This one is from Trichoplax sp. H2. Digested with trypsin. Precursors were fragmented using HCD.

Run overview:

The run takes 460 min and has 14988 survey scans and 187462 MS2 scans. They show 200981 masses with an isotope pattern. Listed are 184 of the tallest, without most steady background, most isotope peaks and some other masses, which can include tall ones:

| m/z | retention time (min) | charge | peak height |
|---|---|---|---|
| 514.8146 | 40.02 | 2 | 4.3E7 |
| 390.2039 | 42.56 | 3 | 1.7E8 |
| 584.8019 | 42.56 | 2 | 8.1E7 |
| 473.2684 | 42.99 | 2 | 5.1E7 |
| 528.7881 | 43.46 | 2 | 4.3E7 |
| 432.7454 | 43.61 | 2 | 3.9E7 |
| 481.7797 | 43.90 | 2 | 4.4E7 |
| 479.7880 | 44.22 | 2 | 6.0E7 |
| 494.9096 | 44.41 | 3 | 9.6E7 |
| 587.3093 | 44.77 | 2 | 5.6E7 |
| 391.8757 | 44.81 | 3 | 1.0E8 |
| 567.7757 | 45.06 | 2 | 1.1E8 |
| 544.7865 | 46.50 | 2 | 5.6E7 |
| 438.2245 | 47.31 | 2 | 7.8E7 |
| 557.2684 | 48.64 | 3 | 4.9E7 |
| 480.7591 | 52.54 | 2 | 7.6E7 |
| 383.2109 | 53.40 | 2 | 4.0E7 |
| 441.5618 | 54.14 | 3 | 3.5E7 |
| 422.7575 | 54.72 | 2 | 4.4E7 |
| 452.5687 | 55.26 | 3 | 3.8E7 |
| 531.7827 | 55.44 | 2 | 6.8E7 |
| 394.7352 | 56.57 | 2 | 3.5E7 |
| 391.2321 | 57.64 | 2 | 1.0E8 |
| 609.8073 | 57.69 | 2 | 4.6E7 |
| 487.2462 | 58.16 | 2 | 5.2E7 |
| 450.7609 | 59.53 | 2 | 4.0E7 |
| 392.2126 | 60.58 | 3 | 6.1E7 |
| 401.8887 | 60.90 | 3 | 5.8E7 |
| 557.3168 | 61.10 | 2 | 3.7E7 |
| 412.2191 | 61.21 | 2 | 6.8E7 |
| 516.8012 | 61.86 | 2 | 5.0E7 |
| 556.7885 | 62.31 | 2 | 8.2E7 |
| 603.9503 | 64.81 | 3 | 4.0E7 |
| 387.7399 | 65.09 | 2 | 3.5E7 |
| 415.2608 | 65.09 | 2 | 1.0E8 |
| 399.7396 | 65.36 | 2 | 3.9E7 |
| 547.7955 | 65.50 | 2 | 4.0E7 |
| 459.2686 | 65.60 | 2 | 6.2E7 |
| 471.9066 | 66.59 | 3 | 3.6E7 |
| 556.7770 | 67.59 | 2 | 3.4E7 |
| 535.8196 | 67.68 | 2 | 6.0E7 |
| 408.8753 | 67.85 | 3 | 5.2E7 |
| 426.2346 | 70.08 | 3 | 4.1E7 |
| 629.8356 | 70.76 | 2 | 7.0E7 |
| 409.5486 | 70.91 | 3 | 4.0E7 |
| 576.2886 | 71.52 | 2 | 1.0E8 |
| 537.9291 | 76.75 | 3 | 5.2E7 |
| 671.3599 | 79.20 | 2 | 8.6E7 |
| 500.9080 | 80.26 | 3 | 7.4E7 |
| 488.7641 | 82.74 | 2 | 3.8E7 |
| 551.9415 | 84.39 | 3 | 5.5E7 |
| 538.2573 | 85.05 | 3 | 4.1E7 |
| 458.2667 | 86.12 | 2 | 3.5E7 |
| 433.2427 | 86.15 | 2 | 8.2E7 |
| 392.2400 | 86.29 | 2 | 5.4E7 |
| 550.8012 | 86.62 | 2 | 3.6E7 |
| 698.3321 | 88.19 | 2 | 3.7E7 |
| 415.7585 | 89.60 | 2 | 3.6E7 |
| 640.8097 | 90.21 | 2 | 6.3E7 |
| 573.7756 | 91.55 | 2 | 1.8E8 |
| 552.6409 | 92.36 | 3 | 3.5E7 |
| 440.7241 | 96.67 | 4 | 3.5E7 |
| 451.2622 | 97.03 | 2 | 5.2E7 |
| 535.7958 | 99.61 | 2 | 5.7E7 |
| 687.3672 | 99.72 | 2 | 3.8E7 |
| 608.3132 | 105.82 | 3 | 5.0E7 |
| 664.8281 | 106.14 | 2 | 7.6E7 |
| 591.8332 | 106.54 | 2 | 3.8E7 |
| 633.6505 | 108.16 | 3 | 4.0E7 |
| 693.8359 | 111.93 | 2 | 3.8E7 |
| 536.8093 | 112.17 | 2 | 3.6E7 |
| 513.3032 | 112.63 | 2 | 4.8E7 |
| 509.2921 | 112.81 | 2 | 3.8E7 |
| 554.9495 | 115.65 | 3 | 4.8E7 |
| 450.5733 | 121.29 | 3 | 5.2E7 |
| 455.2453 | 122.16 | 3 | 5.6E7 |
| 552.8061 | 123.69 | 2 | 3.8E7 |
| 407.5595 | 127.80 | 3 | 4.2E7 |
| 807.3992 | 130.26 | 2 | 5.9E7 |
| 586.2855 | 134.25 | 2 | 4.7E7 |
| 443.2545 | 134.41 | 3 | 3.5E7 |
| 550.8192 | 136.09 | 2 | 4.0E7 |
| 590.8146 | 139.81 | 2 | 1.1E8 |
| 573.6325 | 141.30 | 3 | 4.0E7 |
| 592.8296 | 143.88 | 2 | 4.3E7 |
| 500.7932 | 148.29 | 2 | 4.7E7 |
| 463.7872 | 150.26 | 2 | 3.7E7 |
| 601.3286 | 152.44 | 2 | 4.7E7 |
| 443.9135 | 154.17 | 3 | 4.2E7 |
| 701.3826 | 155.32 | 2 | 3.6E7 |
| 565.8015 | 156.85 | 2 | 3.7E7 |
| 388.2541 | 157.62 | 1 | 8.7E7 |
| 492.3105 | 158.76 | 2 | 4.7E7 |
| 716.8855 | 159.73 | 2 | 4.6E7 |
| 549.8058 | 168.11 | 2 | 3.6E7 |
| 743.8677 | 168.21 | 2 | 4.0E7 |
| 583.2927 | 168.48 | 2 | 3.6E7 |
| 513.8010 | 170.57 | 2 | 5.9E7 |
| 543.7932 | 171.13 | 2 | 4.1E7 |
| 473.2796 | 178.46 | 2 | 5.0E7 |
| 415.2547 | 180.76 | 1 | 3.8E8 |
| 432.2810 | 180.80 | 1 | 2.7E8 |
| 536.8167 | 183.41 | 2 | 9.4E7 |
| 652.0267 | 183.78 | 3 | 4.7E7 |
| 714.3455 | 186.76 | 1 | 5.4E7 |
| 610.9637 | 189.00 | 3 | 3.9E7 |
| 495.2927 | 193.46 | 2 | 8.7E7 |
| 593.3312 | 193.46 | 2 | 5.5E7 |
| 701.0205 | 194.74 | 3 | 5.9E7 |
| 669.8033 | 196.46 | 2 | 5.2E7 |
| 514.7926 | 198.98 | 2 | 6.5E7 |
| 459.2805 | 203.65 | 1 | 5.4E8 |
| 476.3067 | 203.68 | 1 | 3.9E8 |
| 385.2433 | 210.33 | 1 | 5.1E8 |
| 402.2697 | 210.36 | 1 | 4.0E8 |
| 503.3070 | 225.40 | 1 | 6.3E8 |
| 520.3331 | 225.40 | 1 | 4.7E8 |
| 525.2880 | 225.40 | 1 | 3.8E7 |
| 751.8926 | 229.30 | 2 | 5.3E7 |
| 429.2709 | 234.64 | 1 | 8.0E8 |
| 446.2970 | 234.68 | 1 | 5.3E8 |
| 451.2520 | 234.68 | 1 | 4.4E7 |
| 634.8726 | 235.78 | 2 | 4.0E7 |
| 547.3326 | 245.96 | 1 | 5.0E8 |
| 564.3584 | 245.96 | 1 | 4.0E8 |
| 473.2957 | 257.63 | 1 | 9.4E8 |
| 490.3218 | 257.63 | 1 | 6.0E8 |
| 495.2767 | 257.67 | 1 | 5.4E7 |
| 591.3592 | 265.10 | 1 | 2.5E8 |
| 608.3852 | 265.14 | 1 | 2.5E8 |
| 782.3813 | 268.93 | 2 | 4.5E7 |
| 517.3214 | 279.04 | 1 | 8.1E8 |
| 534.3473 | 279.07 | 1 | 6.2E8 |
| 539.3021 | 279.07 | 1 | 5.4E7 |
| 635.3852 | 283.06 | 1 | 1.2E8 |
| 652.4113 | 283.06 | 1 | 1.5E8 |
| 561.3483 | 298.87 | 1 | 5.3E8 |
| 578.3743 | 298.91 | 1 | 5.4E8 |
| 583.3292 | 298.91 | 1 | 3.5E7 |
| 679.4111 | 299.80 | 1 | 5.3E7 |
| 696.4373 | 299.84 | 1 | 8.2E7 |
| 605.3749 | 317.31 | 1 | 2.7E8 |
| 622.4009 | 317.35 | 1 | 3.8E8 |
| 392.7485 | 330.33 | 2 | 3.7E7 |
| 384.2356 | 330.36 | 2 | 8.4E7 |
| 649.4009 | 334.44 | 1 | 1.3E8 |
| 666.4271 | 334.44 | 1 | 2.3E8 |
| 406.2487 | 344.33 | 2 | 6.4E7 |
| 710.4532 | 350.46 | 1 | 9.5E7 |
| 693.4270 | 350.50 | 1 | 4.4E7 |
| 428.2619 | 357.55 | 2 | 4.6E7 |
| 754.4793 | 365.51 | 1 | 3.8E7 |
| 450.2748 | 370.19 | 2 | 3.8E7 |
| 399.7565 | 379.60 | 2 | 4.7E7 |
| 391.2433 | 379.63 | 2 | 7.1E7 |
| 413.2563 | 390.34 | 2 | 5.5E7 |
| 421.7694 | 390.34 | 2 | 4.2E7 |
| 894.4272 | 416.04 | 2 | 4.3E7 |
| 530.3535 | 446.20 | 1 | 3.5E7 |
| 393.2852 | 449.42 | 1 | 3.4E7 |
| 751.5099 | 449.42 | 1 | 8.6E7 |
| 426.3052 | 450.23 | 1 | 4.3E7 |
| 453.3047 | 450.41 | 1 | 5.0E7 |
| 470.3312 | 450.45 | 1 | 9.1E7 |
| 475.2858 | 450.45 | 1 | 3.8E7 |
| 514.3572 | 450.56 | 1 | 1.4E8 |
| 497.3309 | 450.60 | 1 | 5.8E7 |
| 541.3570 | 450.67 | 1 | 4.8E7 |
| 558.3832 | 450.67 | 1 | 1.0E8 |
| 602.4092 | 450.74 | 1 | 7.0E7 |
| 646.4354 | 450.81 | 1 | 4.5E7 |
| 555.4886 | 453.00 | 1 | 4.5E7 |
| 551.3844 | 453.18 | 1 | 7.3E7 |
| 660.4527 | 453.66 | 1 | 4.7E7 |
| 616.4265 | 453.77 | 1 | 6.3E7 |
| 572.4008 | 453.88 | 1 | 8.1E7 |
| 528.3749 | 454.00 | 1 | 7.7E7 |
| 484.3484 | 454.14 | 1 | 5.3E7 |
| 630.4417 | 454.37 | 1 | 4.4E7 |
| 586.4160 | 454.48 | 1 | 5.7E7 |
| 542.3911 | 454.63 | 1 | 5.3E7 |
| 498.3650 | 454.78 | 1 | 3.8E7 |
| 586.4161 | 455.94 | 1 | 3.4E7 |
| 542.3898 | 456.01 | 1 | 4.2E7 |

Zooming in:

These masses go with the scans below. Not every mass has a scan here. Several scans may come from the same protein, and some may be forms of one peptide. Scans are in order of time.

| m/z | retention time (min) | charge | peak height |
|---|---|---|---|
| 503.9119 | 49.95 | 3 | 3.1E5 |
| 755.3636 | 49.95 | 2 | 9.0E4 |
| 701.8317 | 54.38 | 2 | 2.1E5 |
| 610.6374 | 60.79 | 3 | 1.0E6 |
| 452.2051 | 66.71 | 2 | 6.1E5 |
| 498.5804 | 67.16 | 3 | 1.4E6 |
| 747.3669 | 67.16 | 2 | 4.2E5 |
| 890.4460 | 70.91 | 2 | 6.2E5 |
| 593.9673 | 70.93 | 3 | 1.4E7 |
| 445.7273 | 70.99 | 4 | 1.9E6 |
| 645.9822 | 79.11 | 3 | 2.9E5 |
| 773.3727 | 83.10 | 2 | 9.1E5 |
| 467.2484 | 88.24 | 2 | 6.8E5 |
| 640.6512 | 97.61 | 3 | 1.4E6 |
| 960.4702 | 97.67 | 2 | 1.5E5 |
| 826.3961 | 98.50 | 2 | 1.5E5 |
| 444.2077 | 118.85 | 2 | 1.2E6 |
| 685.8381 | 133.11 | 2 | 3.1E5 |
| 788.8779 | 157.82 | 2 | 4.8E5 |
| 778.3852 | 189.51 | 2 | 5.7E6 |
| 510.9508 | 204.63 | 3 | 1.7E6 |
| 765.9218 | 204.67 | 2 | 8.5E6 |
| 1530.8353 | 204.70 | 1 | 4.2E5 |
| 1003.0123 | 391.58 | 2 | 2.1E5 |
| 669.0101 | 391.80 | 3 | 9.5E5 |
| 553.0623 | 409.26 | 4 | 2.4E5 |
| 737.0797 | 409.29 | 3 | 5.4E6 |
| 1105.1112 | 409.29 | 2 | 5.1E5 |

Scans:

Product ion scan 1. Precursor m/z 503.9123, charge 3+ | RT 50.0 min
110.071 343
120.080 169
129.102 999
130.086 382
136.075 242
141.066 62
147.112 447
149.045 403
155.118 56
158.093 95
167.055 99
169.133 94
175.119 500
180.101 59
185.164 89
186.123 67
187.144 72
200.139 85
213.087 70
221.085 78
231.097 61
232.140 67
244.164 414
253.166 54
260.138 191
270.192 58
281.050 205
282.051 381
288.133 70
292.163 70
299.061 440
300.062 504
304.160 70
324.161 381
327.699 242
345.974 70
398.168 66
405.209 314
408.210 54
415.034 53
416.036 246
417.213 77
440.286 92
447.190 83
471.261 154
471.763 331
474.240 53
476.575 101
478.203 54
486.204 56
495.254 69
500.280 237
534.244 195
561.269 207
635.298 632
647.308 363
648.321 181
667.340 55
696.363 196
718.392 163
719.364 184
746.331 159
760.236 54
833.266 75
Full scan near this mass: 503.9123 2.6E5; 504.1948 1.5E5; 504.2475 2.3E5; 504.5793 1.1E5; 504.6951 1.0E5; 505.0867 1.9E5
Assigned peaks:
- y5, 635.298
- y1, 175.119
- b5++, 324.161
- b5, 647.308
- y3, 405.209
- b4, 500.280
- y4, 534.244
- y6-H2O, 746.331
- y1-NH3, 158.093
- y2, 304.160
- b3++, 186.123
- b2, 270.192
- b2-NH3, 253.166
Sequences that fit:
* IRTEM(+15.99)VETETER, 99%
Protein: Calcium-transporting ATPase (TRIADDRAFT_28963, B3S4L8, Trichoplax adhaerens)

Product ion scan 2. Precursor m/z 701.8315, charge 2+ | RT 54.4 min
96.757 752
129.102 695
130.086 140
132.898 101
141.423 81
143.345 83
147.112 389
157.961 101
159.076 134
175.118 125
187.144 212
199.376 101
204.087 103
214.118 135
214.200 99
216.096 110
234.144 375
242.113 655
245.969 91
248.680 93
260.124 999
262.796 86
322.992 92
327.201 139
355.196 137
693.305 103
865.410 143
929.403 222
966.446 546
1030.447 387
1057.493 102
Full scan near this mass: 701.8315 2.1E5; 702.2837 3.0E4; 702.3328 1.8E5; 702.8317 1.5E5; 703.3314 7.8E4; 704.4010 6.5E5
Assigned peaks:
- b3, 260.124
- y1-H2O, 129.102
- b3-H2O, 242.113
- y1, 147.112
- y9, 1030.447
- y2, 234.144
- y8, 929.403
- y8-CH4SO, 865.410
- y1-NH3, 130.086
- b4-H2O, 355.196
- b2, 159.076
- internal TN, 216.096
Sequences that fit:
* TGTLTTNM(+15.99)M(+15.99)SVSK, 99%
Protein: Calcium-transporting ATPase (TRIADDRAFT_28963, B3S4L8, Trichoplax adhaerens)

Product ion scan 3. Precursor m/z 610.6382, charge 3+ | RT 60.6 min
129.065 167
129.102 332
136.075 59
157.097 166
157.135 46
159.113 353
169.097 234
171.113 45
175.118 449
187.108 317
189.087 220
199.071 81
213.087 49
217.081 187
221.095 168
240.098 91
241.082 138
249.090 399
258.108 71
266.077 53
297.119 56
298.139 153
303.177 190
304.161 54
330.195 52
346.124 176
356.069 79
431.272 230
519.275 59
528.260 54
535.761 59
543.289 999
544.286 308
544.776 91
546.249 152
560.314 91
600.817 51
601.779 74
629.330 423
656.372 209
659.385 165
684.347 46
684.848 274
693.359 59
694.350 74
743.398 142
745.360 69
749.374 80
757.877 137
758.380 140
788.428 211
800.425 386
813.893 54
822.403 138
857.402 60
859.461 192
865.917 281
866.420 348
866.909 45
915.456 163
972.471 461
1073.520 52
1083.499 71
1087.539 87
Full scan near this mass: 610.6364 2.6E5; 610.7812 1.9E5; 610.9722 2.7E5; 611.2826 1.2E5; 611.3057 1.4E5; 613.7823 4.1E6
Assigned peaks:
- y4-NH3, 543.289
- y1, 175.118
- y11++, 629.330
- a2, 159.113
- y15++ isotope, 866.420
- b2, 187.108
- y9++, 544.286
- y15++, 865.917
- y12-NH3++, 684.848
- b2-H2O, 169.097
- y3, 431.272
- internal SE-CO, 189.087
- y6, 788.428
- y7, 859.461
- y2, 303.177
- internal SE, 217.081
- internal SEE, 346.124
- y5, 659.385
- b3-H2O, 298.139
- y13++ isotope, 758.380
- y14++, 822.403
- y13++, 757.877
- internal EQ-H2O, 240.098
- y4, 560.314
- y9, 1087.539
- internal SE-H2O, 199.071
- y13-NH3++, 749.374
- internal EQ, 258.108
- b8, 857.402
- y12++, 693.359
- y9-NH3++, 535.761
- y14-NH3++, 813.893
- y5++, 330.195
- y10++, 600.817
- y12-H2O++, 684.347
- internal GL, 171.113
Sequences that fit:
* VSEEQGLNNAEVEKQR, 99%
Protein: Calcium-transporting ATPase (TRIADDRAFT_28963, B3S4L8, Trichoplax adhaerens)
Apparently also in the isolation window: M(+15.99)TGDGSLPAAER (2+, m/z 610.78): b2 249.090, y2 304.161, y6 656.372, y7 743.398, y8 800.425, y9 915.456, y10 972.471, y11 1073.520

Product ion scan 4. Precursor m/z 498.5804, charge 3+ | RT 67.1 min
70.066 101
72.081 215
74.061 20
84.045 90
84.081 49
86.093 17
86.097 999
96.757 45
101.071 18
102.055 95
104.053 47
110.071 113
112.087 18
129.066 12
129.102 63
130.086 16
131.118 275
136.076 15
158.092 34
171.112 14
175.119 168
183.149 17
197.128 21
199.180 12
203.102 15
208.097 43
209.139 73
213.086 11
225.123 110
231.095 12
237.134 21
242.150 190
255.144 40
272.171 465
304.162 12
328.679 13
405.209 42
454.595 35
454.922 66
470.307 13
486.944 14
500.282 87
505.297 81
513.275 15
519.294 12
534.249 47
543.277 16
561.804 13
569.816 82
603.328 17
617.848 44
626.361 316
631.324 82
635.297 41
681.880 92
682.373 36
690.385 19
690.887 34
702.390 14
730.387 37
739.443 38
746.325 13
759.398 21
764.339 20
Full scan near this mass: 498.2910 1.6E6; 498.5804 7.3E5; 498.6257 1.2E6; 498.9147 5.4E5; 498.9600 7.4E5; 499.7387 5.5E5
Relative to scan 1, the neutral mass is about 16.00 Da lighter. Recurring here: that scan's b4, y1, y2, y3, y4 and y5. Shifted by that mass: that scan's b5 to 631.324.
Assigned peaks:
- immonium L/I, 86.097
- immonium V, 72.081
- y1, 175.119
- immonium E, 102.055
- immonium E-H2O, 84.045
- b4, 500.282
- b5, 631.324
- immonium M, 104.053
- y4, 534.249
- y3, 405.209
- y5, 635.297
- b6, 730.387
- y1-NH3, 158.092
- y6, 764.339
- immonium T, 74.061
- immonium R-NH3, 112.087
- a5, 603.328
- y6-H2O, 746.325
- y2, 304.162
Sequences that fit:
* IRTEMVETETER, 99%
Protein: Calcium-transporting ATPase (TRIADDRAFT_28963, B3S4L8, Trichoplax adhaerens)

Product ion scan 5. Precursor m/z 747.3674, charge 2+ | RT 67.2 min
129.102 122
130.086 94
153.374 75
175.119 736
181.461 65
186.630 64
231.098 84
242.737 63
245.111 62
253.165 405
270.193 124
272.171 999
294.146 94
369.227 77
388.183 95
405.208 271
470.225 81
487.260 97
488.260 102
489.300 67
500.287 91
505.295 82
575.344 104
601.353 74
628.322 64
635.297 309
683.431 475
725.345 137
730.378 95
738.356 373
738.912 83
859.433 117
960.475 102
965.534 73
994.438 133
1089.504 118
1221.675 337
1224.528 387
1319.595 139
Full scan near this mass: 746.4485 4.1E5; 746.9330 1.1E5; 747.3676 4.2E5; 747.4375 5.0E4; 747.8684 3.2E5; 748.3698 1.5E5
Same neutral mass as scan 4, at another charge and at about the same time. The peaks in common include that scan's b4, b6, y1, y3 and y5.
Assigned peaks:
- y1, 175.119
- b2-NH3, 253.165
- y10, 1224.528
- parent-H2O++, 738.356
- y5, 635.297
- y3, 405.208
- b11, 1319.595
- y8, 994.438
- b2, 270.193
- b9, 1089.504
- b7, 859.433
- b8, 960.475
- y3-NH3, 388.183
- b6, 730.378
- b4, 500.287
- internal TE, 231.098
Sequences that fit:
* IRTEMVETETER, 99%
Protein: Calcium-transporting ATPase (TRIADDRAFT_28963, B3S4L8, Trichoplax adhaerens)

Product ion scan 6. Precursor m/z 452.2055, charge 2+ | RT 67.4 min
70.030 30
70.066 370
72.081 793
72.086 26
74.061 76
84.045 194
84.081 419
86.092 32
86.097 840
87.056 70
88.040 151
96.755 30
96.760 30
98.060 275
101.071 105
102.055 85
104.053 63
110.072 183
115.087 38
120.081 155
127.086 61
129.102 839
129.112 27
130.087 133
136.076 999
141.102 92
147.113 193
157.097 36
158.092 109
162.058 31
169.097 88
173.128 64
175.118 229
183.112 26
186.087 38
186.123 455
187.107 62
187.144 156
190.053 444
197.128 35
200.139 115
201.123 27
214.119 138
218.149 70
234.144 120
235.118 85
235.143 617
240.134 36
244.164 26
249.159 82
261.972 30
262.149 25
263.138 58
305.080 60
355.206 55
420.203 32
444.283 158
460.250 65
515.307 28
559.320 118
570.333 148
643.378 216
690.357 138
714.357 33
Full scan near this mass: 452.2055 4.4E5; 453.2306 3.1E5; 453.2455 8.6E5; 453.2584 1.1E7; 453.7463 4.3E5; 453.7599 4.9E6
Assigned peaks:
- y1-H2O, 129.102
- b1, 190.053
- immonium K-NH3, 84.081
- immonium P, 70.066
- y1, 147.113
- immonium H, 110.072
- immonium F, 120.081
- immonium D, 88.040
- y1-NH3, 130.087
- y2-H2O, 200.139
- y2, 218.149
- immonium M, 104.053
- b2, 305.080
- y3, 355.206
- y6, 714.357
- parent-CH4SO++, 420.203
- a1, 162.058
- y2-NH3, 201.123
Sequences that fit:
* (+42.01)-M(+15.99)DFPHAK, 99%
Protein: Calcium-transporting ATPase (TRIADDRAFT_28963, B3S4L8, Trichoplax adhaerens)

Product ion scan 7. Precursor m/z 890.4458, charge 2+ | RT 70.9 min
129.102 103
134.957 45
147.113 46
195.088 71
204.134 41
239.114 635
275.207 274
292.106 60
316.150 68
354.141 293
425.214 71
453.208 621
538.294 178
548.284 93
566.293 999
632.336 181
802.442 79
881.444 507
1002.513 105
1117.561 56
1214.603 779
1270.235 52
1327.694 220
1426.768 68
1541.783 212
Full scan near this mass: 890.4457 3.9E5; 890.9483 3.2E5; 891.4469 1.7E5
Assigned peaks:
- b5, 566.293
- y11, 1214.603
- b2, 239.114
- b4, 453.208
- parent-H2O++, 881.444
- b3, 354.141
- y2, 275.207
- y12, 1327.694
- y14, 1541.783
- y5, 632.336
- a5, 538.294
- y9, 1002.513
- y1-H2O, 129.102
- b5-H2O, 548.284
- y7, 802.442
- a4, 425.214
- internal TDV, 316.150
- y1, 147.113
Sequences that fit:
* HTDVIPDEAAVNQDKK, 99%
Protein: Calcium-transporting ATPase (TRIADDRAFT_28963, B3S4L8, Trichoplax adhaerens)

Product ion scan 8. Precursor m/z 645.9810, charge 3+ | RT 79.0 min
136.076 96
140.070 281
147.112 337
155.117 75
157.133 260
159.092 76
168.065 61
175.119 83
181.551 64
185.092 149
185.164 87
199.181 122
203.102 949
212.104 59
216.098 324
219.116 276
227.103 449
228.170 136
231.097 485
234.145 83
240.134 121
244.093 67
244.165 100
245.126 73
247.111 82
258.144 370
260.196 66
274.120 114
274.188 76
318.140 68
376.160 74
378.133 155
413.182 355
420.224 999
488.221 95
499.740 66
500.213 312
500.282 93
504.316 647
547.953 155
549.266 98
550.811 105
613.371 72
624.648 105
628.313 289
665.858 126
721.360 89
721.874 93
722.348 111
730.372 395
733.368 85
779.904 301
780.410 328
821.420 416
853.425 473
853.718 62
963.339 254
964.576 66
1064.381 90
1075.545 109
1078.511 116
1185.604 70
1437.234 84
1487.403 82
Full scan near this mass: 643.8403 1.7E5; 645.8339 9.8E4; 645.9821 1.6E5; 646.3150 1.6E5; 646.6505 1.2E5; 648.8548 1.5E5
Assigned peaks:
- a2, 203.102
- b2, 231.097
- y14++, 853.425
- y14-CH4SO++, 821.420
- y12++, 730.372
- y2-NH3, 258.144
- y1, 147.112
- y13++ isotope, 780.410
- y13++, 779.904
- b3, 378.133
- y11++, 665.858
- parent-CH4SO+++, 624.648
- y9++, 550.811
- y8++, 500.282
- y12-H2O++, 721.360
- y5, 613.371
Sequences that fit:
* TEM(+15.99)VETETERTPLQQK, 99%
Protein: Calcium-transporting ATPase (TRIADDRAFT_28963, B3S4L8, Trichoplax adhaerens)

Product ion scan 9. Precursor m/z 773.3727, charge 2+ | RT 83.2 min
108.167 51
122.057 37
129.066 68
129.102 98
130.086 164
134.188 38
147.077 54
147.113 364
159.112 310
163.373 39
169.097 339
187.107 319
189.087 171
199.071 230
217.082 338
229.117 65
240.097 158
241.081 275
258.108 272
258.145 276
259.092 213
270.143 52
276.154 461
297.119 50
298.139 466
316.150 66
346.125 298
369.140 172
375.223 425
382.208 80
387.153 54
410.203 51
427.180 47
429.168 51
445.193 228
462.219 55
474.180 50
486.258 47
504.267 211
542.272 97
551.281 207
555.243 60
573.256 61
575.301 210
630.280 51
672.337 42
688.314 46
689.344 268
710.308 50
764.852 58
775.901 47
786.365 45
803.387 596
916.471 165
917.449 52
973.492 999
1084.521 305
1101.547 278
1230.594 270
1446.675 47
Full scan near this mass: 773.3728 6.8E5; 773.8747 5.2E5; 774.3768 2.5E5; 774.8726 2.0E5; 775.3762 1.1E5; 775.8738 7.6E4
Compared with scan 3, the neutral mass is about 284.16 Da lighter. The peaks in common include that scan's b2. Moved by the same mass: scan 3's y3 to 147.113 (y1 here), y4 to 276.154 (y2 here), y5 to 375.223 (y3 here), y6 to 504.267 (y4 here), y7 to 575.301 (y5 here).
Assigned peaks:
- y9, 973.492
- y7, 803.387
- b3-H2O, 298.139
- y2, 276.154
- y3, 375.223
- y1, 147.113
- b2-H2O, 169.097
- internal SE, 217.082
- b2, 187.107
- a2, 159.112
- y10-NH3, 1084.521
- internal SEE, 346.125
- y10, 1101.547
- y2-H2O, 258.145
- internal EE-H2O, 241.081
- internal EQ, 258.108
- y11, 1230.594
- y6, 689.344
- internal SE-H2O, 199.071
- b4, 445.193
- internal EE, 259.092
- y4, 504.267
- y5, 575.301
- y10++, 551.281
- internal EEQ-H2O, 369.140
- internal SE-CO, 189.087
- y8, 916.471
- y1-NH3, 130.086
- internal EQ-H2O, 240.097
- y1-H2O, 129.102
- y10-H2O++, 542.272
- b3, 316.150
- internal EV, 229.117
- b5, 573.256
- b5-H2O, 555.243
- parent-NH3++, 764.852
- internal EEQ, 387.153
- internal NNAE, 429.168
- b6, 630.280
- internal SEEQ, 474.180
- y4-H2O, 486.258
- b4-H2O, 427.180
- y13, 1446.675
- y7-NH3, 786.365
Sequences that fit:
* VSEEQGLNNAEVEK, 99%
Protein: Calcium-transporting ATPase (TRIADDRAFT_28963, B3S4L8, Trichoplax adhaerens)

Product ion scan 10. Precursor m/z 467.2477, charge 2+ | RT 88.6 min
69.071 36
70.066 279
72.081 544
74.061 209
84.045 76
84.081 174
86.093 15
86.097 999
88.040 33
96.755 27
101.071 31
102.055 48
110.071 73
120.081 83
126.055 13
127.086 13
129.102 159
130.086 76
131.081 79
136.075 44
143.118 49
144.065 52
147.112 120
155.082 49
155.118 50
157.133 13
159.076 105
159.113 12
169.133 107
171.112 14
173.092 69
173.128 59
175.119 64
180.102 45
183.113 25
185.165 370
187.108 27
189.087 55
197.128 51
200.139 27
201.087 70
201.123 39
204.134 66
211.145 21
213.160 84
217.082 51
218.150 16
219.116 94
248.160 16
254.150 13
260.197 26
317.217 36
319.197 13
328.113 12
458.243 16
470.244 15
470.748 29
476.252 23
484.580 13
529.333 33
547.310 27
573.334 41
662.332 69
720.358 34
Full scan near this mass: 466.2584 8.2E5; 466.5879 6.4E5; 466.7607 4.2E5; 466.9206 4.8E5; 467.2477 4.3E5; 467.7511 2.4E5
Assigned peaks:
- immonium L/I, 86.097
- a1, 74.061
- immonium K-NH3, 84.081
- y1-H2O, 129.102
- y1, 147.112
- b2, 159.076
- a2, 131.081
- immonium E-H2O, 84.045
- y1-NH3, 130.086
- y6, 662.332
- y2, 204.134
- immonium E, 102.055
- y3, 317.217
- immonium D, 88.040
- y2-NH3, 187.108
- y5, 547.310
- parent-H2O++, 458.243
- b3-H2O, 254.150
Sequences that fit:
* TGLDTEIGK, 99%
Protein: Calcium-transporting ATPase (TRIADDRAFT_28963, B3S4L8, Trichoplax adhaerens)

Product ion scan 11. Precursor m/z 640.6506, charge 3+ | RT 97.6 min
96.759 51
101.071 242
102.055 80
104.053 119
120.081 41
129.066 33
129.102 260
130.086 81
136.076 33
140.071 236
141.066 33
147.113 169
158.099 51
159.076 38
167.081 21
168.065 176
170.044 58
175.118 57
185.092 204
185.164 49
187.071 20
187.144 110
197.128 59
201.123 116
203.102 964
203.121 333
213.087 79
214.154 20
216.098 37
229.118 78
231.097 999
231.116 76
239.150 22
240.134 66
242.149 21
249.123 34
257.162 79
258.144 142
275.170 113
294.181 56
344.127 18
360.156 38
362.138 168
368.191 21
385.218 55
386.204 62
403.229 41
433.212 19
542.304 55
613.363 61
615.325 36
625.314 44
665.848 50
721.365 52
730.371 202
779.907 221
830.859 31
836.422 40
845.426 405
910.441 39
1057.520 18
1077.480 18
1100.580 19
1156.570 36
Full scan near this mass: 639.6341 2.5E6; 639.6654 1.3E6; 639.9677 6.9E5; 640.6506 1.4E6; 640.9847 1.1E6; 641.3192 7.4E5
Relative to scan 8, this peptide measures about 15.99 Da lighter. Shared peaks include scan 8's b2, y1, y5, y11++, y12++ and y13++. Moved by the same mass, divided by the ion's charge: that scan's b3 to 362.138, y14++ to 845.426.
Assigned peaks:
- b2, 231.097
- a2, 203.102
- y14++, 845.426
- internal MV-CO, 203.121
- y1-H2O, 129.102
- immonium Q, 101.071
- y13++, 779.907
- y12++, 730.371
- y1, 147.113
- b3, 362.138
- y2-NH3, 258.144
- immonium M, 104.053
- internal VE-CO, 201.123
- y2, 275.170
- y1-NH3, 130.086
- immonium E, 102.055
- y2-H2O, 257.162
- b2-H2O, 213.087
- internal VE, 229.118
- internal MV, 231.116
- y3-NH3, 386.204
- y5, 613.363
- y3-H2O, 385.218
- y12-H2O++, 721.365
- y11++, 665.848
- y3, 403.229
- y14-H2O++, 836.422
- internal EMV, 360.156
- y10++, 615.325
- internal LQ, 242.149
- internal LQ-CO, 214.154
- b3-H2O, 344.127
Sequences that fit:
* TEMVETETERTPLQQK, 99%
Protein: Calcium-transporting ATPase (TRIADDRAFT_28963, B3S4L8, Trichoplax adhaerens)

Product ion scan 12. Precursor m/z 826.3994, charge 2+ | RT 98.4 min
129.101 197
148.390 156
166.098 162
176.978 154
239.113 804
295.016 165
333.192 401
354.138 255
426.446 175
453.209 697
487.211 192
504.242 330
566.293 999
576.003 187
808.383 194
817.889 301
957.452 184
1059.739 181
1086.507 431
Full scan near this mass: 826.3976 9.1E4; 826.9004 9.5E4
Relative to scan 7, this peptide measures about 128.09 Da lighter. Recurring here: scan 7's b2, b3, b4 and b5. Shifted by that mass: scan 7's y5 to 504.242 (y4 here), y11 to 1086.507 (y10 here).
Assigned peaks:
- b5, 566.293
- b2, 239.113
- b4, 453.209
- y10, 1086.507
- y4, 504.242
- parent-NH3++, 817.889
- b3, 354.138
- y1-H2O, 129.101
- y4-NH3, 487.211
Sequences that fit:
* HTDVIPDEAAVNQDK, 90%
Protein: Calcium-transporting ATPase (TRIADDRAFT_28963, B3S4L8, Trichoplax adhaerens)

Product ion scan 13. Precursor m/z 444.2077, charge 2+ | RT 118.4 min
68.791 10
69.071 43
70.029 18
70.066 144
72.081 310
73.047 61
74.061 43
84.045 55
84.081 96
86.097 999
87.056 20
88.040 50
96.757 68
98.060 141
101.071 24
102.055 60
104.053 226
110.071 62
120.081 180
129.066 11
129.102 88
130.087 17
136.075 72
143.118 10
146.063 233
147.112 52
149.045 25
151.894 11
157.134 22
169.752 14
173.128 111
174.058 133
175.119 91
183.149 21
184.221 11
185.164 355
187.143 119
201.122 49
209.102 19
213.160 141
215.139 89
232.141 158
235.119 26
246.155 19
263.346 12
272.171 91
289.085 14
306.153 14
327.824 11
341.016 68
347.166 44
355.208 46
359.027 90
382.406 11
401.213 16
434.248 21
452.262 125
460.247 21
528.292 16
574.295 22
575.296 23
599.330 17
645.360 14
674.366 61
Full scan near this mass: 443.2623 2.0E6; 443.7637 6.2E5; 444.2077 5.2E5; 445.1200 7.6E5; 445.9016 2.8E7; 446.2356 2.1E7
Compared with scan 6, the neutral mass is about 16.00 Da lighter. Shared peaks include scan 6's y1 and y3. Moved by the same mass: that scan's b1 to 174.058, b2 to 289.085.
Assigned peaks:
- a1, 146.063
- immonium M, 104.053
- immonium F, 120.081
- immonium P, 70.066
- b1, 174.058
- y4, 452.262
- immonium K-NH3, 84.081
- y1-H2O, 129.102
- immonium H, 110.071
- y1, 147.112
- immonium D, 88.040
- y2-NH3, 201.122
- y3, 355.208
- y4-H2O, 434.248
- y5, 599.330
- y1-NH3, 130.087
- internal PHA, 306.153
- b2, 289.085
Sequences that fit:
* (+42.01)-MDFPHAK, 99%
Protein: Calcium-transporting ATPase (TRIADDRAFT_28963, B3S4L8, Trichoplax adhaerens)

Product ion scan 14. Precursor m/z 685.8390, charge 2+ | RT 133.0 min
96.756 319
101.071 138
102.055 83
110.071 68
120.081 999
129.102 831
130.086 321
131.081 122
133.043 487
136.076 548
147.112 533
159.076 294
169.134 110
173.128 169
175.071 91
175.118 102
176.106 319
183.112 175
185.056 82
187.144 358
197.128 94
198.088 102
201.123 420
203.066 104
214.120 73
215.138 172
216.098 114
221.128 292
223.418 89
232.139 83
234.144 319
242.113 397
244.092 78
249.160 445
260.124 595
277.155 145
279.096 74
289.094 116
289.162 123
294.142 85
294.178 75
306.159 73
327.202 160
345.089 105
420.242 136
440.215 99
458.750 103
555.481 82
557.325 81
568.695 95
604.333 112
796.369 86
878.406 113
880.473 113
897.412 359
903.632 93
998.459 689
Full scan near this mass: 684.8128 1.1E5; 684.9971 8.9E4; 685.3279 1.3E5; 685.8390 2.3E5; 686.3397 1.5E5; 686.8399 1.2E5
Compared with scan 2, this peptide measures about 31.98 Da lighter. Shared peaks include that scan's b2, b3, y1 and y2. Moved by the same mass: scan 2's y8 to 897.412, y9 to 998.459.
Assigned peaks:
- y1-H2O, 129.102
- y9, 998.459
- b3, 260.124
- y1, 147.112
- b3-H2O, 242.113
- y8, 897.412
- y1-NH3, 130.086
- y2, 234.144
- b2, 159.076
- y4, 420.242
- a2, 131.081
- y7, 796.369
Sequences that fit:
* TGTLTTNMMSVSK, 99%
Protein: Calcium-transporting ATPase (TRIADDRAFT_28963, B3S4L8, Trichoplax adhaerens)

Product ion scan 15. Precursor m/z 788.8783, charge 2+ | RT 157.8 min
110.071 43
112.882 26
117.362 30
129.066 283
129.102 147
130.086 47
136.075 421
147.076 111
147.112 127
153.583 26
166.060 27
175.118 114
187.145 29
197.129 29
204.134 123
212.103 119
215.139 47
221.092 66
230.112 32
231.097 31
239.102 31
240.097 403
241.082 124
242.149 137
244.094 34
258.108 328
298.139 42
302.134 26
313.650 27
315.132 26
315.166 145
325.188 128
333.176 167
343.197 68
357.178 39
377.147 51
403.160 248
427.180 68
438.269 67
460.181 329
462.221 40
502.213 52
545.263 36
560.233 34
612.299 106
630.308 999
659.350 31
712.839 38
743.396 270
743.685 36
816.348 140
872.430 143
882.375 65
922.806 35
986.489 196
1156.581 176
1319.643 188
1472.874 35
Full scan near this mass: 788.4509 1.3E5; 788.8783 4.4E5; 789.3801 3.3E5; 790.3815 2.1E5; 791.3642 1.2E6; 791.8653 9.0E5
Assigned peaks:
- y6, 630.308
- immonium Y, 136.075
- b2-H2O, 240.097
- b4-H2O, 460.181
- b2, 258.108
- y7, 743.396
- b3-H2O, 403.160
- y12, 1319.643
- y11, 1156.581
- y3, 333.176
- y1-H2O, 129.102
- y3-H2O, 315.166
- y8, 872.430
- b7-H2O, 816.348
- y1, 147.112
- b2-NH3, 241.082
- y2, 204.134
- y6-H2O, 612.299
- internal PAEE, 427.180
- internal YG, 221.092
- y1-NH3, 130.086
- internal PAE, 298.139
- y4, 462.221
- internal LNE, 357.178
- internal NE, 244.094
- a2, 230.112
Sequences that fit:
* EQYGLNELPAEEGK, 99%
Protein: Calcium-transporting ATPase (TRIADDRAFT_28963, B3S4L8, Trichoplax adhaerens)

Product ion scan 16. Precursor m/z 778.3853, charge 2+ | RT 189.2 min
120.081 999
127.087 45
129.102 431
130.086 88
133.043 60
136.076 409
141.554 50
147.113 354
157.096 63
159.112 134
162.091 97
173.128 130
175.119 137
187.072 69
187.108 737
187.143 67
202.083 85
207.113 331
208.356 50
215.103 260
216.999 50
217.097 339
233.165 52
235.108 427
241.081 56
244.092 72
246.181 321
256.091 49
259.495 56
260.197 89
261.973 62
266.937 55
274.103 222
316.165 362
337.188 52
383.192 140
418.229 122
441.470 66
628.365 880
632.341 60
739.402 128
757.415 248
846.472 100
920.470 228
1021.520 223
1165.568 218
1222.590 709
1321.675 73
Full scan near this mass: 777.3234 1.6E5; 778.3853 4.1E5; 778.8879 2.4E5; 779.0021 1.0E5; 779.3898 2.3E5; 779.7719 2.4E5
Assigned peaks:
- immonium F, 120.081
- y6, 628.365
- internal SV, 187.108
- y12, 1222.590
- y1-H2O, 129.102
- b2, 235.108
- immonium Y, 136.076
- b3-H2O, 316.165
- y1, 147.113
- b2-H2O, 217.097
- a2, 207.113
- y2, 246.181
- internal DV, 215.103
- y7, 757.415
- y8, 920.470
- y9, 1021.520
- y11, 1165.568
- internal PIGD, 383.192
- internal SV-CO, 159.112
- y7-H2O, 739.402
- y4, 418.229
- y1-NH3, 130.086
- internal GGS, 202.083
- y13, 1321.675
- internal VG, 157.096
Sequences that fit:
* FSVGGSTYEPIGDVK, 99%
Protein: Calcium-transporting ATPase (TRIADDRAFT_28963, B3S4L8, Trichoplax adhaerens)

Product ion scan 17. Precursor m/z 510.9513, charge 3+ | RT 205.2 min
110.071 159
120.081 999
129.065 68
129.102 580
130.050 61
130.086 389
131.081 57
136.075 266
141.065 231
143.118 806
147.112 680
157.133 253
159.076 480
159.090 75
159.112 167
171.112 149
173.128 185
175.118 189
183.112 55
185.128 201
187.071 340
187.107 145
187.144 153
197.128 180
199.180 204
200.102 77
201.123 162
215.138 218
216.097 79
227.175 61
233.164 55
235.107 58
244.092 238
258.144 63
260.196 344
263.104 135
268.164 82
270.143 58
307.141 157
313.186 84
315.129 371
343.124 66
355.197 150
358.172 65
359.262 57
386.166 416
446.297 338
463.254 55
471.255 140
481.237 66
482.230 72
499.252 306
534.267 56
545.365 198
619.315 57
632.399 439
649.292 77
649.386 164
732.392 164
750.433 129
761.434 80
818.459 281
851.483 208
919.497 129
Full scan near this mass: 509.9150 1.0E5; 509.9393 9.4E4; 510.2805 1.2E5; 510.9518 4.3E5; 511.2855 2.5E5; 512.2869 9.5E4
Assigned peaks:
- y1, 147.112
- y1-H2O, 129.102
- a2, 159.076
- y6, 632.399
- b4, 386.166
- y1-NH3, 130.086
- b3, 315.129
- y2, 260.196
- b2, 187.071
- y4, 446.297
- b5, 499.252
- y8, 818.459
- y4-NH3++, 215.138
- y5, 545.365
- a5, 471.255
- y9, 919.497
- internal QAI, 313.186
- y7, 761.434
- b5-NH3, 482.230
- b5-H2O, 481.237
- a4, 358.172
- y3, 359.262
Sequences that fit:
* ADQAILTGESVSVLK, 99%
Protein: Calcium-transporting ATPase (TRIADDRAFT_28963, B3S4L8, Trichoplax adhaerens)

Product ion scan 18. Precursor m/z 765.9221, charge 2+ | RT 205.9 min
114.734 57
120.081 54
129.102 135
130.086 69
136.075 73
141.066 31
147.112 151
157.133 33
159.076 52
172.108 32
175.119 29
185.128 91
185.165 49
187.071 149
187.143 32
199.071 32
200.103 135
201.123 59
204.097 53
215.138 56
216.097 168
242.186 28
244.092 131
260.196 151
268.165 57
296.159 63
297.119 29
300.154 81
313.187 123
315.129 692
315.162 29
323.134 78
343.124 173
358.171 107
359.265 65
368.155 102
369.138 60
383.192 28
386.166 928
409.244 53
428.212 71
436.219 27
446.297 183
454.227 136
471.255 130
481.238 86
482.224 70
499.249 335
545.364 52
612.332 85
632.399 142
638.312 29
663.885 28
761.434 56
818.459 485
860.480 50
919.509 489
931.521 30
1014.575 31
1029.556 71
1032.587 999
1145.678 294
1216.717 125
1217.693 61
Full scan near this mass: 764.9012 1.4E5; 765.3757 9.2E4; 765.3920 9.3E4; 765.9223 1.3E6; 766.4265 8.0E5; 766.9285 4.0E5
Same neutral mass as scan 17, at another charge. Recurring here: that scan's y2, y3, y4, y5, y6, y7, y8 and y9.
Assigned peaks:
- y10, 1032.587
- b4, 386.166
- b3, 315.129
- y9, 919.509
- y8, 818.459
- b5, 499.249
- y11, 1145.678
- y4, 446.297
- internal DQ-CO, 216.097
- y1, 147.112
- y2, 260.196
- b2, 187.071
- y6, 632.399
- internal QA, 200.103
- y1-H2O, 129.102
- internal DQ, 244.092
- a5, 471.255
- y12, 1216.717
- internal QAI, 313.187
- a4, 358.171
- b4-H2O, 368.155
- internal AI, 185.128
- b5-H2O, 481.238
- b6, 612.332
- internal DQAI, 428.212
- b5-NH3, 482.224
- y1-NH3, 130.086
- y3, 359.265
- b4-NH3, 369.138
- y7, 761.434
- internal LT, 215.138
- y5, 545.364
- a2, 159.076
- internal AI-CO, 157.133
- internal LT-CO, 187.143
- internal QA-CO, 172.108
- y10-H2O, 1014.575
- b3-H2O, 297.119
- y13-H2O++, 663.885
- y2-H2O, 242.186
Sequences that fit:
* ADQAILTGESVSVLK, 99%
Protein: Calcium-transporting ATPase (TRIADDRAFT_28963, B3S4L8, Trichoplax adhaerens)

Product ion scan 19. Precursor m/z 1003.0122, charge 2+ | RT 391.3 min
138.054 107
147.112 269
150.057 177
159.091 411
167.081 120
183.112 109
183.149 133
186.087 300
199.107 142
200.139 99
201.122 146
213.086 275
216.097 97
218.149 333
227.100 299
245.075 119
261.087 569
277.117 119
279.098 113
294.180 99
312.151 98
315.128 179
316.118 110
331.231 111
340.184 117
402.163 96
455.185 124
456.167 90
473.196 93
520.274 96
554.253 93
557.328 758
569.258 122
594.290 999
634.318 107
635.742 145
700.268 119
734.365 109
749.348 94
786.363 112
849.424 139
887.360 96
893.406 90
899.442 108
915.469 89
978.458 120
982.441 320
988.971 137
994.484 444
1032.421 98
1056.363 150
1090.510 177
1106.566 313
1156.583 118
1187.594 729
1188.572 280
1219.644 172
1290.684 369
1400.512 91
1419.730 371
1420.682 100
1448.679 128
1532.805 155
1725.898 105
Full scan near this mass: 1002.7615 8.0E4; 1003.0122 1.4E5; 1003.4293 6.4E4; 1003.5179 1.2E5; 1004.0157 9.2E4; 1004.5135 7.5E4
Assigned peaks:
- y5, 557.328
- parent-NH3++, 994.484
- y12, 1419.730
- y11, 1290.684
- y2, 218.149
- y9, 1106.566
- b2, 186.087
- y1, 147.112
- b3, 315.128
- y10, 1219.644
- y13, 1532.805
- y2-NH3, 201.122
- y7, 849.424
- b13, 1448.679
- b5-H2O, 455.185
- b6-NH3, 569.258
- y8, 978.458
- b11, 1156.583
- internal PEL, 340.184
- b8, 786.363
- y3, 331.231
- b9, 899.442
- a13, 1420.682
- y2-H2O, 200.139
- b4, 402.163
- b5, 473.196
- b5-NH3, 456.167
Sequences that fit:
* NAESAIEALKEYEPELAK, 99%
Protein: Calcium-transporting ATPase (TRIADDRAFT_28963, B3S4L8, Trichoplax adhaerens)

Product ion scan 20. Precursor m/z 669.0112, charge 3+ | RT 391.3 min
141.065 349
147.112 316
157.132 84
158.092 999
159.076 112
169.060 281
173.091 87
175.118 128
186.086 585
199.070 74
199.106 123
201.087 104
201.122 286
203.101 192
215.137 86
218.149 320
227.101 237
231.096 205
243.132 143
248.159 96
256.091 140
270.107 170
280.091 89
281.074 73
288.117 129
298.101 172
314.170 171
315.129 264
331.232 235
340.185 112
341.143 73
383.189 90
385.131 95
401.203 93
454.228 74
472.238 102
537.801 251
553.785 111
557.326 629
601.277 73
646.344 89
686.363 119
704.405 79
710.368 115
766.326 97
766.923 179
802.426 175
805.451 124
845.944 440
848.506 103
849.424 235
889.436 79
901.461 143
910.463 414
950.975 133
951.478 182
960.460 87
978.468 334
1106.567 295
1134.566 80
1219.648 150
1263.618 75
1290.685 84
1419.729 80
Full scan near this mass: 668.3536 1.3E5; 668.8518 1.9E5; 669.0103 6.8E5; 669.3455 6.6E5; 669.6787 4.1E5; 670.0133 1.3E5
Same neutral mass as scan 19, in a different charge state and at about the same time. Recurring here: scan 19's y3, y5, y7, y8, y9, y10, y11 and y12.
Assigned peaks:
- a2, 158.092
- y5, 557.326
- b2, 186.086
- y15++, 845.944
- y16++, 910.463
- internal SA-H2O, 141.065
- y8, 978.468
- y2, 218.149
- y1, 147.112
- y9, 1106.567
- y2-NH3, 201.122
- b2-NH3, 169.060
- b3, 315.129
- internal EP, 227.101
- y7, 849.424
- y3, 331.232
- y14++, 802.426
- b3-NH3, 298.101
- internal AIE, 314.170
- internal AES-H2O, 270.107
- y10, 1219.648
- y16-H2O++, 901.461
- internal IE, 243.132
- internal AES, 288.117
- internal EP-CO, 199.106
- y6, 686.363
- y12++, 710.368
- internal PEL, 340.185
- internal SA, 159.076
- y9++, 553.785
- internal AE, 201.087
- b4-NH3, 385.131
- internal ESAI, 401.203
- internal AE-CO, 173.091
- y8-H2O, 960.460
- internal IE-CO, 215.137
- y11, 1290.685
- y12, 1419.729
Sequences that fit:
* NAESAIEALKEYEPELAK, 99%
Protein: Calcium-transporting ATPase (TRIADDRAFT_28963, B3S4L8, Trichoplax adhaerens)

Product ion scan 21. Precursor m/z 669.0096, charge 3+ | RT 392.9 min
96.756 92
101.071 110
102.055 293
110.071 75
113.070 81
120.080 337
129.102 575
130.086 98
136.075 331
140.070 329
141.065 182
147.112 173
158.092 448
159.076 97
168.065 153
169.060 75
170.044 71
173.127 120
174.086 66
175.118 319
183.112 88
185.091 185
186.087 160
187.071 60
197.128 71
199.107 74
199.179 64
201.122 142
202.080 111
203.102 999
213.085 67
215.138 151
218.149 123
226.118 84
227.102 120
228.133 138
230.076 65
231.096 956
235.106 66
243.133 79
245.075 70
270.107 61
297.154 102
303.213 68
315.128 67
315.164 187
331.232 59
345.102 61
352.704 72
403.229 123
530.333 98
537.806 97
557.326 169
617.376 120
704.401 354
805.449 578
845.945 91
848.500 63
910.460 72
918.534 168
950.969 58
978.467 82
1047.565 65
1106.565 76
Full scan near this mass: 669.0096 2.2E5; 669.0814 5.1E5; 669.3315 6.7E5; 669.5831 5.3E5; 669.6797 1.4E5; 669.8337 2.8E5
Same neutral mass as scan 19, at another charge, but 2 min later. The peaks in common include that scan's b2, b3, y1, y2, y3, y5, y8 and y9.
Assigned peaks:
- y1-H2O, 129.102
- a2, 158.092
- immonium Y, 136.075
- immonium E, 102.055
- y1, 147.112
- y5, 557.326
- b2, 186.087
- y2-NH3, 201.122
- y2, 218.149
- y1-NH3, 130.086
- y15++, 845.945
- y8, 978.467
- y9, 1106.565
- b2-NH3, 169.060
- y16++, 910.460
- b3, 315.128
- y3, 331.232
Sequences that fit:
* NAESAIEALKEYEPELAK, 90%
Protein: Calcium-transporting ATPase (TRIADDRAFT_28963, B3S4L8, Trichoplax adhaerens)

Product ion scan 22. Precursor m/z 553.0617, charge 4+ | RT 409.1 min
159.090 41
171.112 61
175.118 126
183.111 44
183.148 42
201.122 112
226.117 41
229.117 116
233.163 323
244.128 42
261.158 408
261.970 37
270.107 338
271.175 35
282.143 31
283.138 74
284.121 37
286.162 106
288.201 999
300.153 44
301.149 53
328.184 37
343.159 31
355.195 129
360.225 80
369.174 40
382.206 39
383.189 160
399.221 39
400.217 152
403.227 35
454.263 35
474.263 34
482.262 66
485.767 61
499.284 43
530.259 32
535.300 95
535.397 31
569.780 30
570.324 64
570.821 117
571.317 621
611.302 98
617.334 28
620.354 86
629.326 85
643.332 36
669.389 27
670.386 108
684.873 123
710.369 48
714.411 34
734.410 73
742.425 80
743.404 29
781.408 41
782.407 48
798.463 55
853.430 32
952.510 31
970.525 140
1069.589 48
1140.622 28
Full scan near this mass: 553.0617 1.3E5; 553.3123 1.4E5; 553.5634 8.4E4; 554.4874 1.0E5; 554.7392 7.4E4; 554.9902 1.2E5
Assigned peaks:
- y2, 288.201
- y5, 571.317
- b2, 261.158
- internal PGD, 270.107
- a2, 233.163
- internal PGDI, 383.189
- internal VGDK, 400.217
- b9, 970.525
- y1, 175.118
- y13++, 684.873
- y11++, 570.821
- internal DI, 229.117
- internal DI-CO, 201.122
- y6, 670.386
- y5++, 286.162
- internal PGDIVE, 611.302
- y10++, 535.300
- y12++, 620.354
- b6, 629.326
- b3, 360.225
- y14++, 734.410
- y9++, 485.767
- internal VA, 171.112
- internal GDK, 301.149
- b10, 1069.589
- internal EVA, 300.153
- internal DK, 244.128
- internal VPGD, 369.174
- internal VEVA, 399.221
- internal PAD, 284.121
- internal DIV, 328.184
- y2-NH3, 271.175
- y3, 403.227
- y4, 474.263
- internal EVA-H2O, 282.143
- b9-H2O, 952.510
- internal AVGD, 343.159
- b11, 1140.622
- y18+++, 617.334
Sequences that fit:
* FLVPGDIVEVAVGDKVPADIR, 99%
Protein: Calcium-transporting ATPase (TRIADDRAFT_28963, B3S4L8, Trichoplax adhaerens)

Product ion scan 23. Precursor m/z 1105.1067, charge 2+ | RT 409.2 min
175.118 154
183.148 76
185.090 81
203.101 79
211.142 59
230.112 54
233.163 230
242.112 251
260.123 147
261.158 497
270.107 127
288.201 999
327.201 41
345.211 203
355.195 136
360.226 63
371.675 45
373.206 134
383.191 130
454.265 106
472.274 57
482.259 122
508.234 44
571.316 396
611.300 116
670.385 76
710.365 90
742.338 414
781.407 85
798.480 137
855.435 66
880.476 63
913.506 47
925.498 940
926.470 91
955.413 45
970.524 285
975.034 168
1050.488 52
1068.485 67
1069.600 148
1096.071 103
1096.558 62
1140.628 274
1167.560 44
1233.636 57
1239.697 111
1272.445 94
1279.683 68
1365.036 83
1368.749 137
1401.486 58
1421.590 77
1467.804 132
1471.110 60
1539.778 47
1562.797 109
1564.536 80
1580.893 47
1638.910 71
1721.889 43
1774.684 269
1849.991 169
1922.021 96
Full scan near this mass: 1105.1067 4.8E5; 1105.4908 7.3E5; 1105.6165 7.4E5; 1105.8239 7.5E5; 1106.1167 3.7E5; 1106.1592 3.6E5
The same neutral mass as scan 22, at another charge and at about the same time. Recurring here: scan 22's b3, b9, b10, b11, y1, y2, y5 and y6.
Assigned peaks:
- y2, 288.201
- y18++, 925.498
- b2, 261.158
- y5, 571.316
- b9, 970.524
- b11, 1140.628
- a2, 233.163
- y18, 1849.991
- y19++, 975.034
- y1, 175.118
- b10, 1069.600
- y13, 1368.749
- y7, 798.480
- y14, 1467.804
- internal PGDI, 383.191
- internal PGD, 270.107
- internal PGDIV, 482.259
- internal PGDIVE, 611.300
- b12, 1239.697
- b19, 1922.021
- y6, 670.385
- b16, 1638.910
- b3, 360.226
- y8, 913.506
- y15, 1580.893
- internal VAVG, 327.201
Sequences that fit:
* FLVPGDIVEVAVGDKVPADIR, 90%
Protein: Calcium-transporting ATPase (TRIADDRAFT_28963, B3S4L8, Trichoplax adhaerens)

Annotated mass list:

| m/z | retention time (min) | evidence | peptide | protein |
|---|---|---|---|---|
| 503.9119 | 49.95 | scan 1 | IRTEM(+15.99)VETETER | Calcium-transporting ATPase (B3S4L8) |
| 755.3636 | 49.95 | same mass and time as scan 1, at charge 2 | IRTEM(+15.99)VETETER | Calcium-transporting ATPase (B3S4L8) |
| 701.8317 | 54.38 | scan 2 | TGTLTTNM(+15.99)M(+15.99)SVSK | Calcium-transporting ATPase (B3S4L8) |
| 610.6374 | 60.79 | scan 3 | VSEEQGLNNAEVEKQR | Calcium-transporting ATPase (B3S4L8) |
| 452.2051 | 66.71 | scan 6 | (+42.01)-M(+15.99)DFPHAK | Calcium-transporting ATPase (B3S4L8) |
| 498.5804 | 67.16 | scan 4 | IRTEMVETETER | Calcium-transporting ATPase (B3S4L8) |
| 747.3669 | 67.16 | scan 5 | IRTEMVETETER | Calcium-transporting ATPase (B3S4L8) |
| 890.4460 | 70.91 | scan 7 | HTDVIPDEAAVNQDKK | Calcium-transporting ATPase (B3S4L8) |
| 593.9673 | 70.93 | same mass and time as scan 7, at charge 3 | HTDVIPDEAAVNQDKK | Calcium-transporting ATPase (B3S4L8) |
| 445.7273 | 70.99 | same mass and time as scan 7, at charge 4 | HTDVIPDEAAVNQDKK | Calcium-transporting ATPase (B3S4L8) |
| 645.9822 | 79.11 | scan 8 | TEM(+15.99)VETETERTPLQQK | Calcium-transporting ATPase (B3S4L8) |
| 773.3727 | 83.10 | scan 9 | VSEEQGLNNAEVEK | Calcium-transporting ATPase (B3S4L8) |
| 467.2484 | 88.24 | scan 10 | TGLDTEIGK | Calcium-transporting ATPase (B3S4L8) |
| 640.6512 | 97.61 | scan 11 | TEMVETETERTPLQQK | Calcium-transporting ATPase (B3S4L8) |
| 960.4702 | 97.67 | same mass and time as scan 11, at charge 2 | TEMVETETERTPLQQK | Calcium-transporting ATPase (B3S4L8) |
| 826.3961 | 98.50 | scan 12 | HTDVIPDEAAVNQDK | Calcium-transporting ATPase (B3S4L8) |
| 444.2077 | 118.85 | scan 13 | (+42.01)-MDFPHAK | Calcium-transporting ATPase (B3S4L8) |
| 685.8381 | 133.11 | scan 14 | TGTLTTNMMSVSK | Calcium-transporting ATPase (B3S4L8) |
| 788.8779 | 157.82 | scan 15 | EQYGLNELPAEEGK | Calcium-transporting ATPase (B3S4L8) |
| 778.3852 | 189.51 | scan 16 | FSVGGSTYEPIGDVK | Calcium-transporting ATPase (B3S4L8) |
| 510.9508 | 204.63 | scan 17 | ADQAILTGESVSVLK | Calcium-transporting ATPase (B3S4L8) |
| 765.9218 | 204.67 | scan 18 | ADQAILTGESVSVLK | Calcium-transporting ATPase (B3S4L8) |
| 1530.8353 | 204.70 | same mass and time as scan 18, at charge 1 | ADQAILTGESVSVLK | Calcium-transporting ATPase (B3S4L8) |
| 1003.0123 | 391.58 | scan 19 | NAESAIEALKEYEPELAK | Calcium-transporting ATPase (B3S4L8) |
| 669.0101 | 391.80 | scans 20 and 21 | NAESAIEALKEYEPELAK | Calcium-transporting ATPase (B3S4L8) |
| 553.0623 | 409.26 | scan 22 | FLVPGDIVEVAVGDKVPADIR | Calcium-transporting ATPase (B3S4L8) |
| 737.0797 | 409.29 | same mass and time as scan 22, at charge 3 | FLVPGDIVEVAVGDKVPADIR | Calcium-transporting ATPase (B3S4L8) |
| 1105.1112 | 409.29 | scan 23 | FLVPGDIVEVAVGDKVPADIR | Calcium-transporting ATPase (B3S4L8) |

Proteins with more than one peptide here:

- Scans 1, 2, 3, 4, 5, 6, 7, 8, 9, 10, 11, 12, 13, 14, 15, 16, 17, 18, 19, 20, 21, 22 and 23: 14 peptides of Calcium-transporting ATPase (TRIADDRAFT_28963, B3S4L8, Trichoplax adhaerens). These scans cover residues 1-7, 18-47, 111-128, 144-164, 175-205, 226-252, 353-365 and 382-396 of its 994 residues.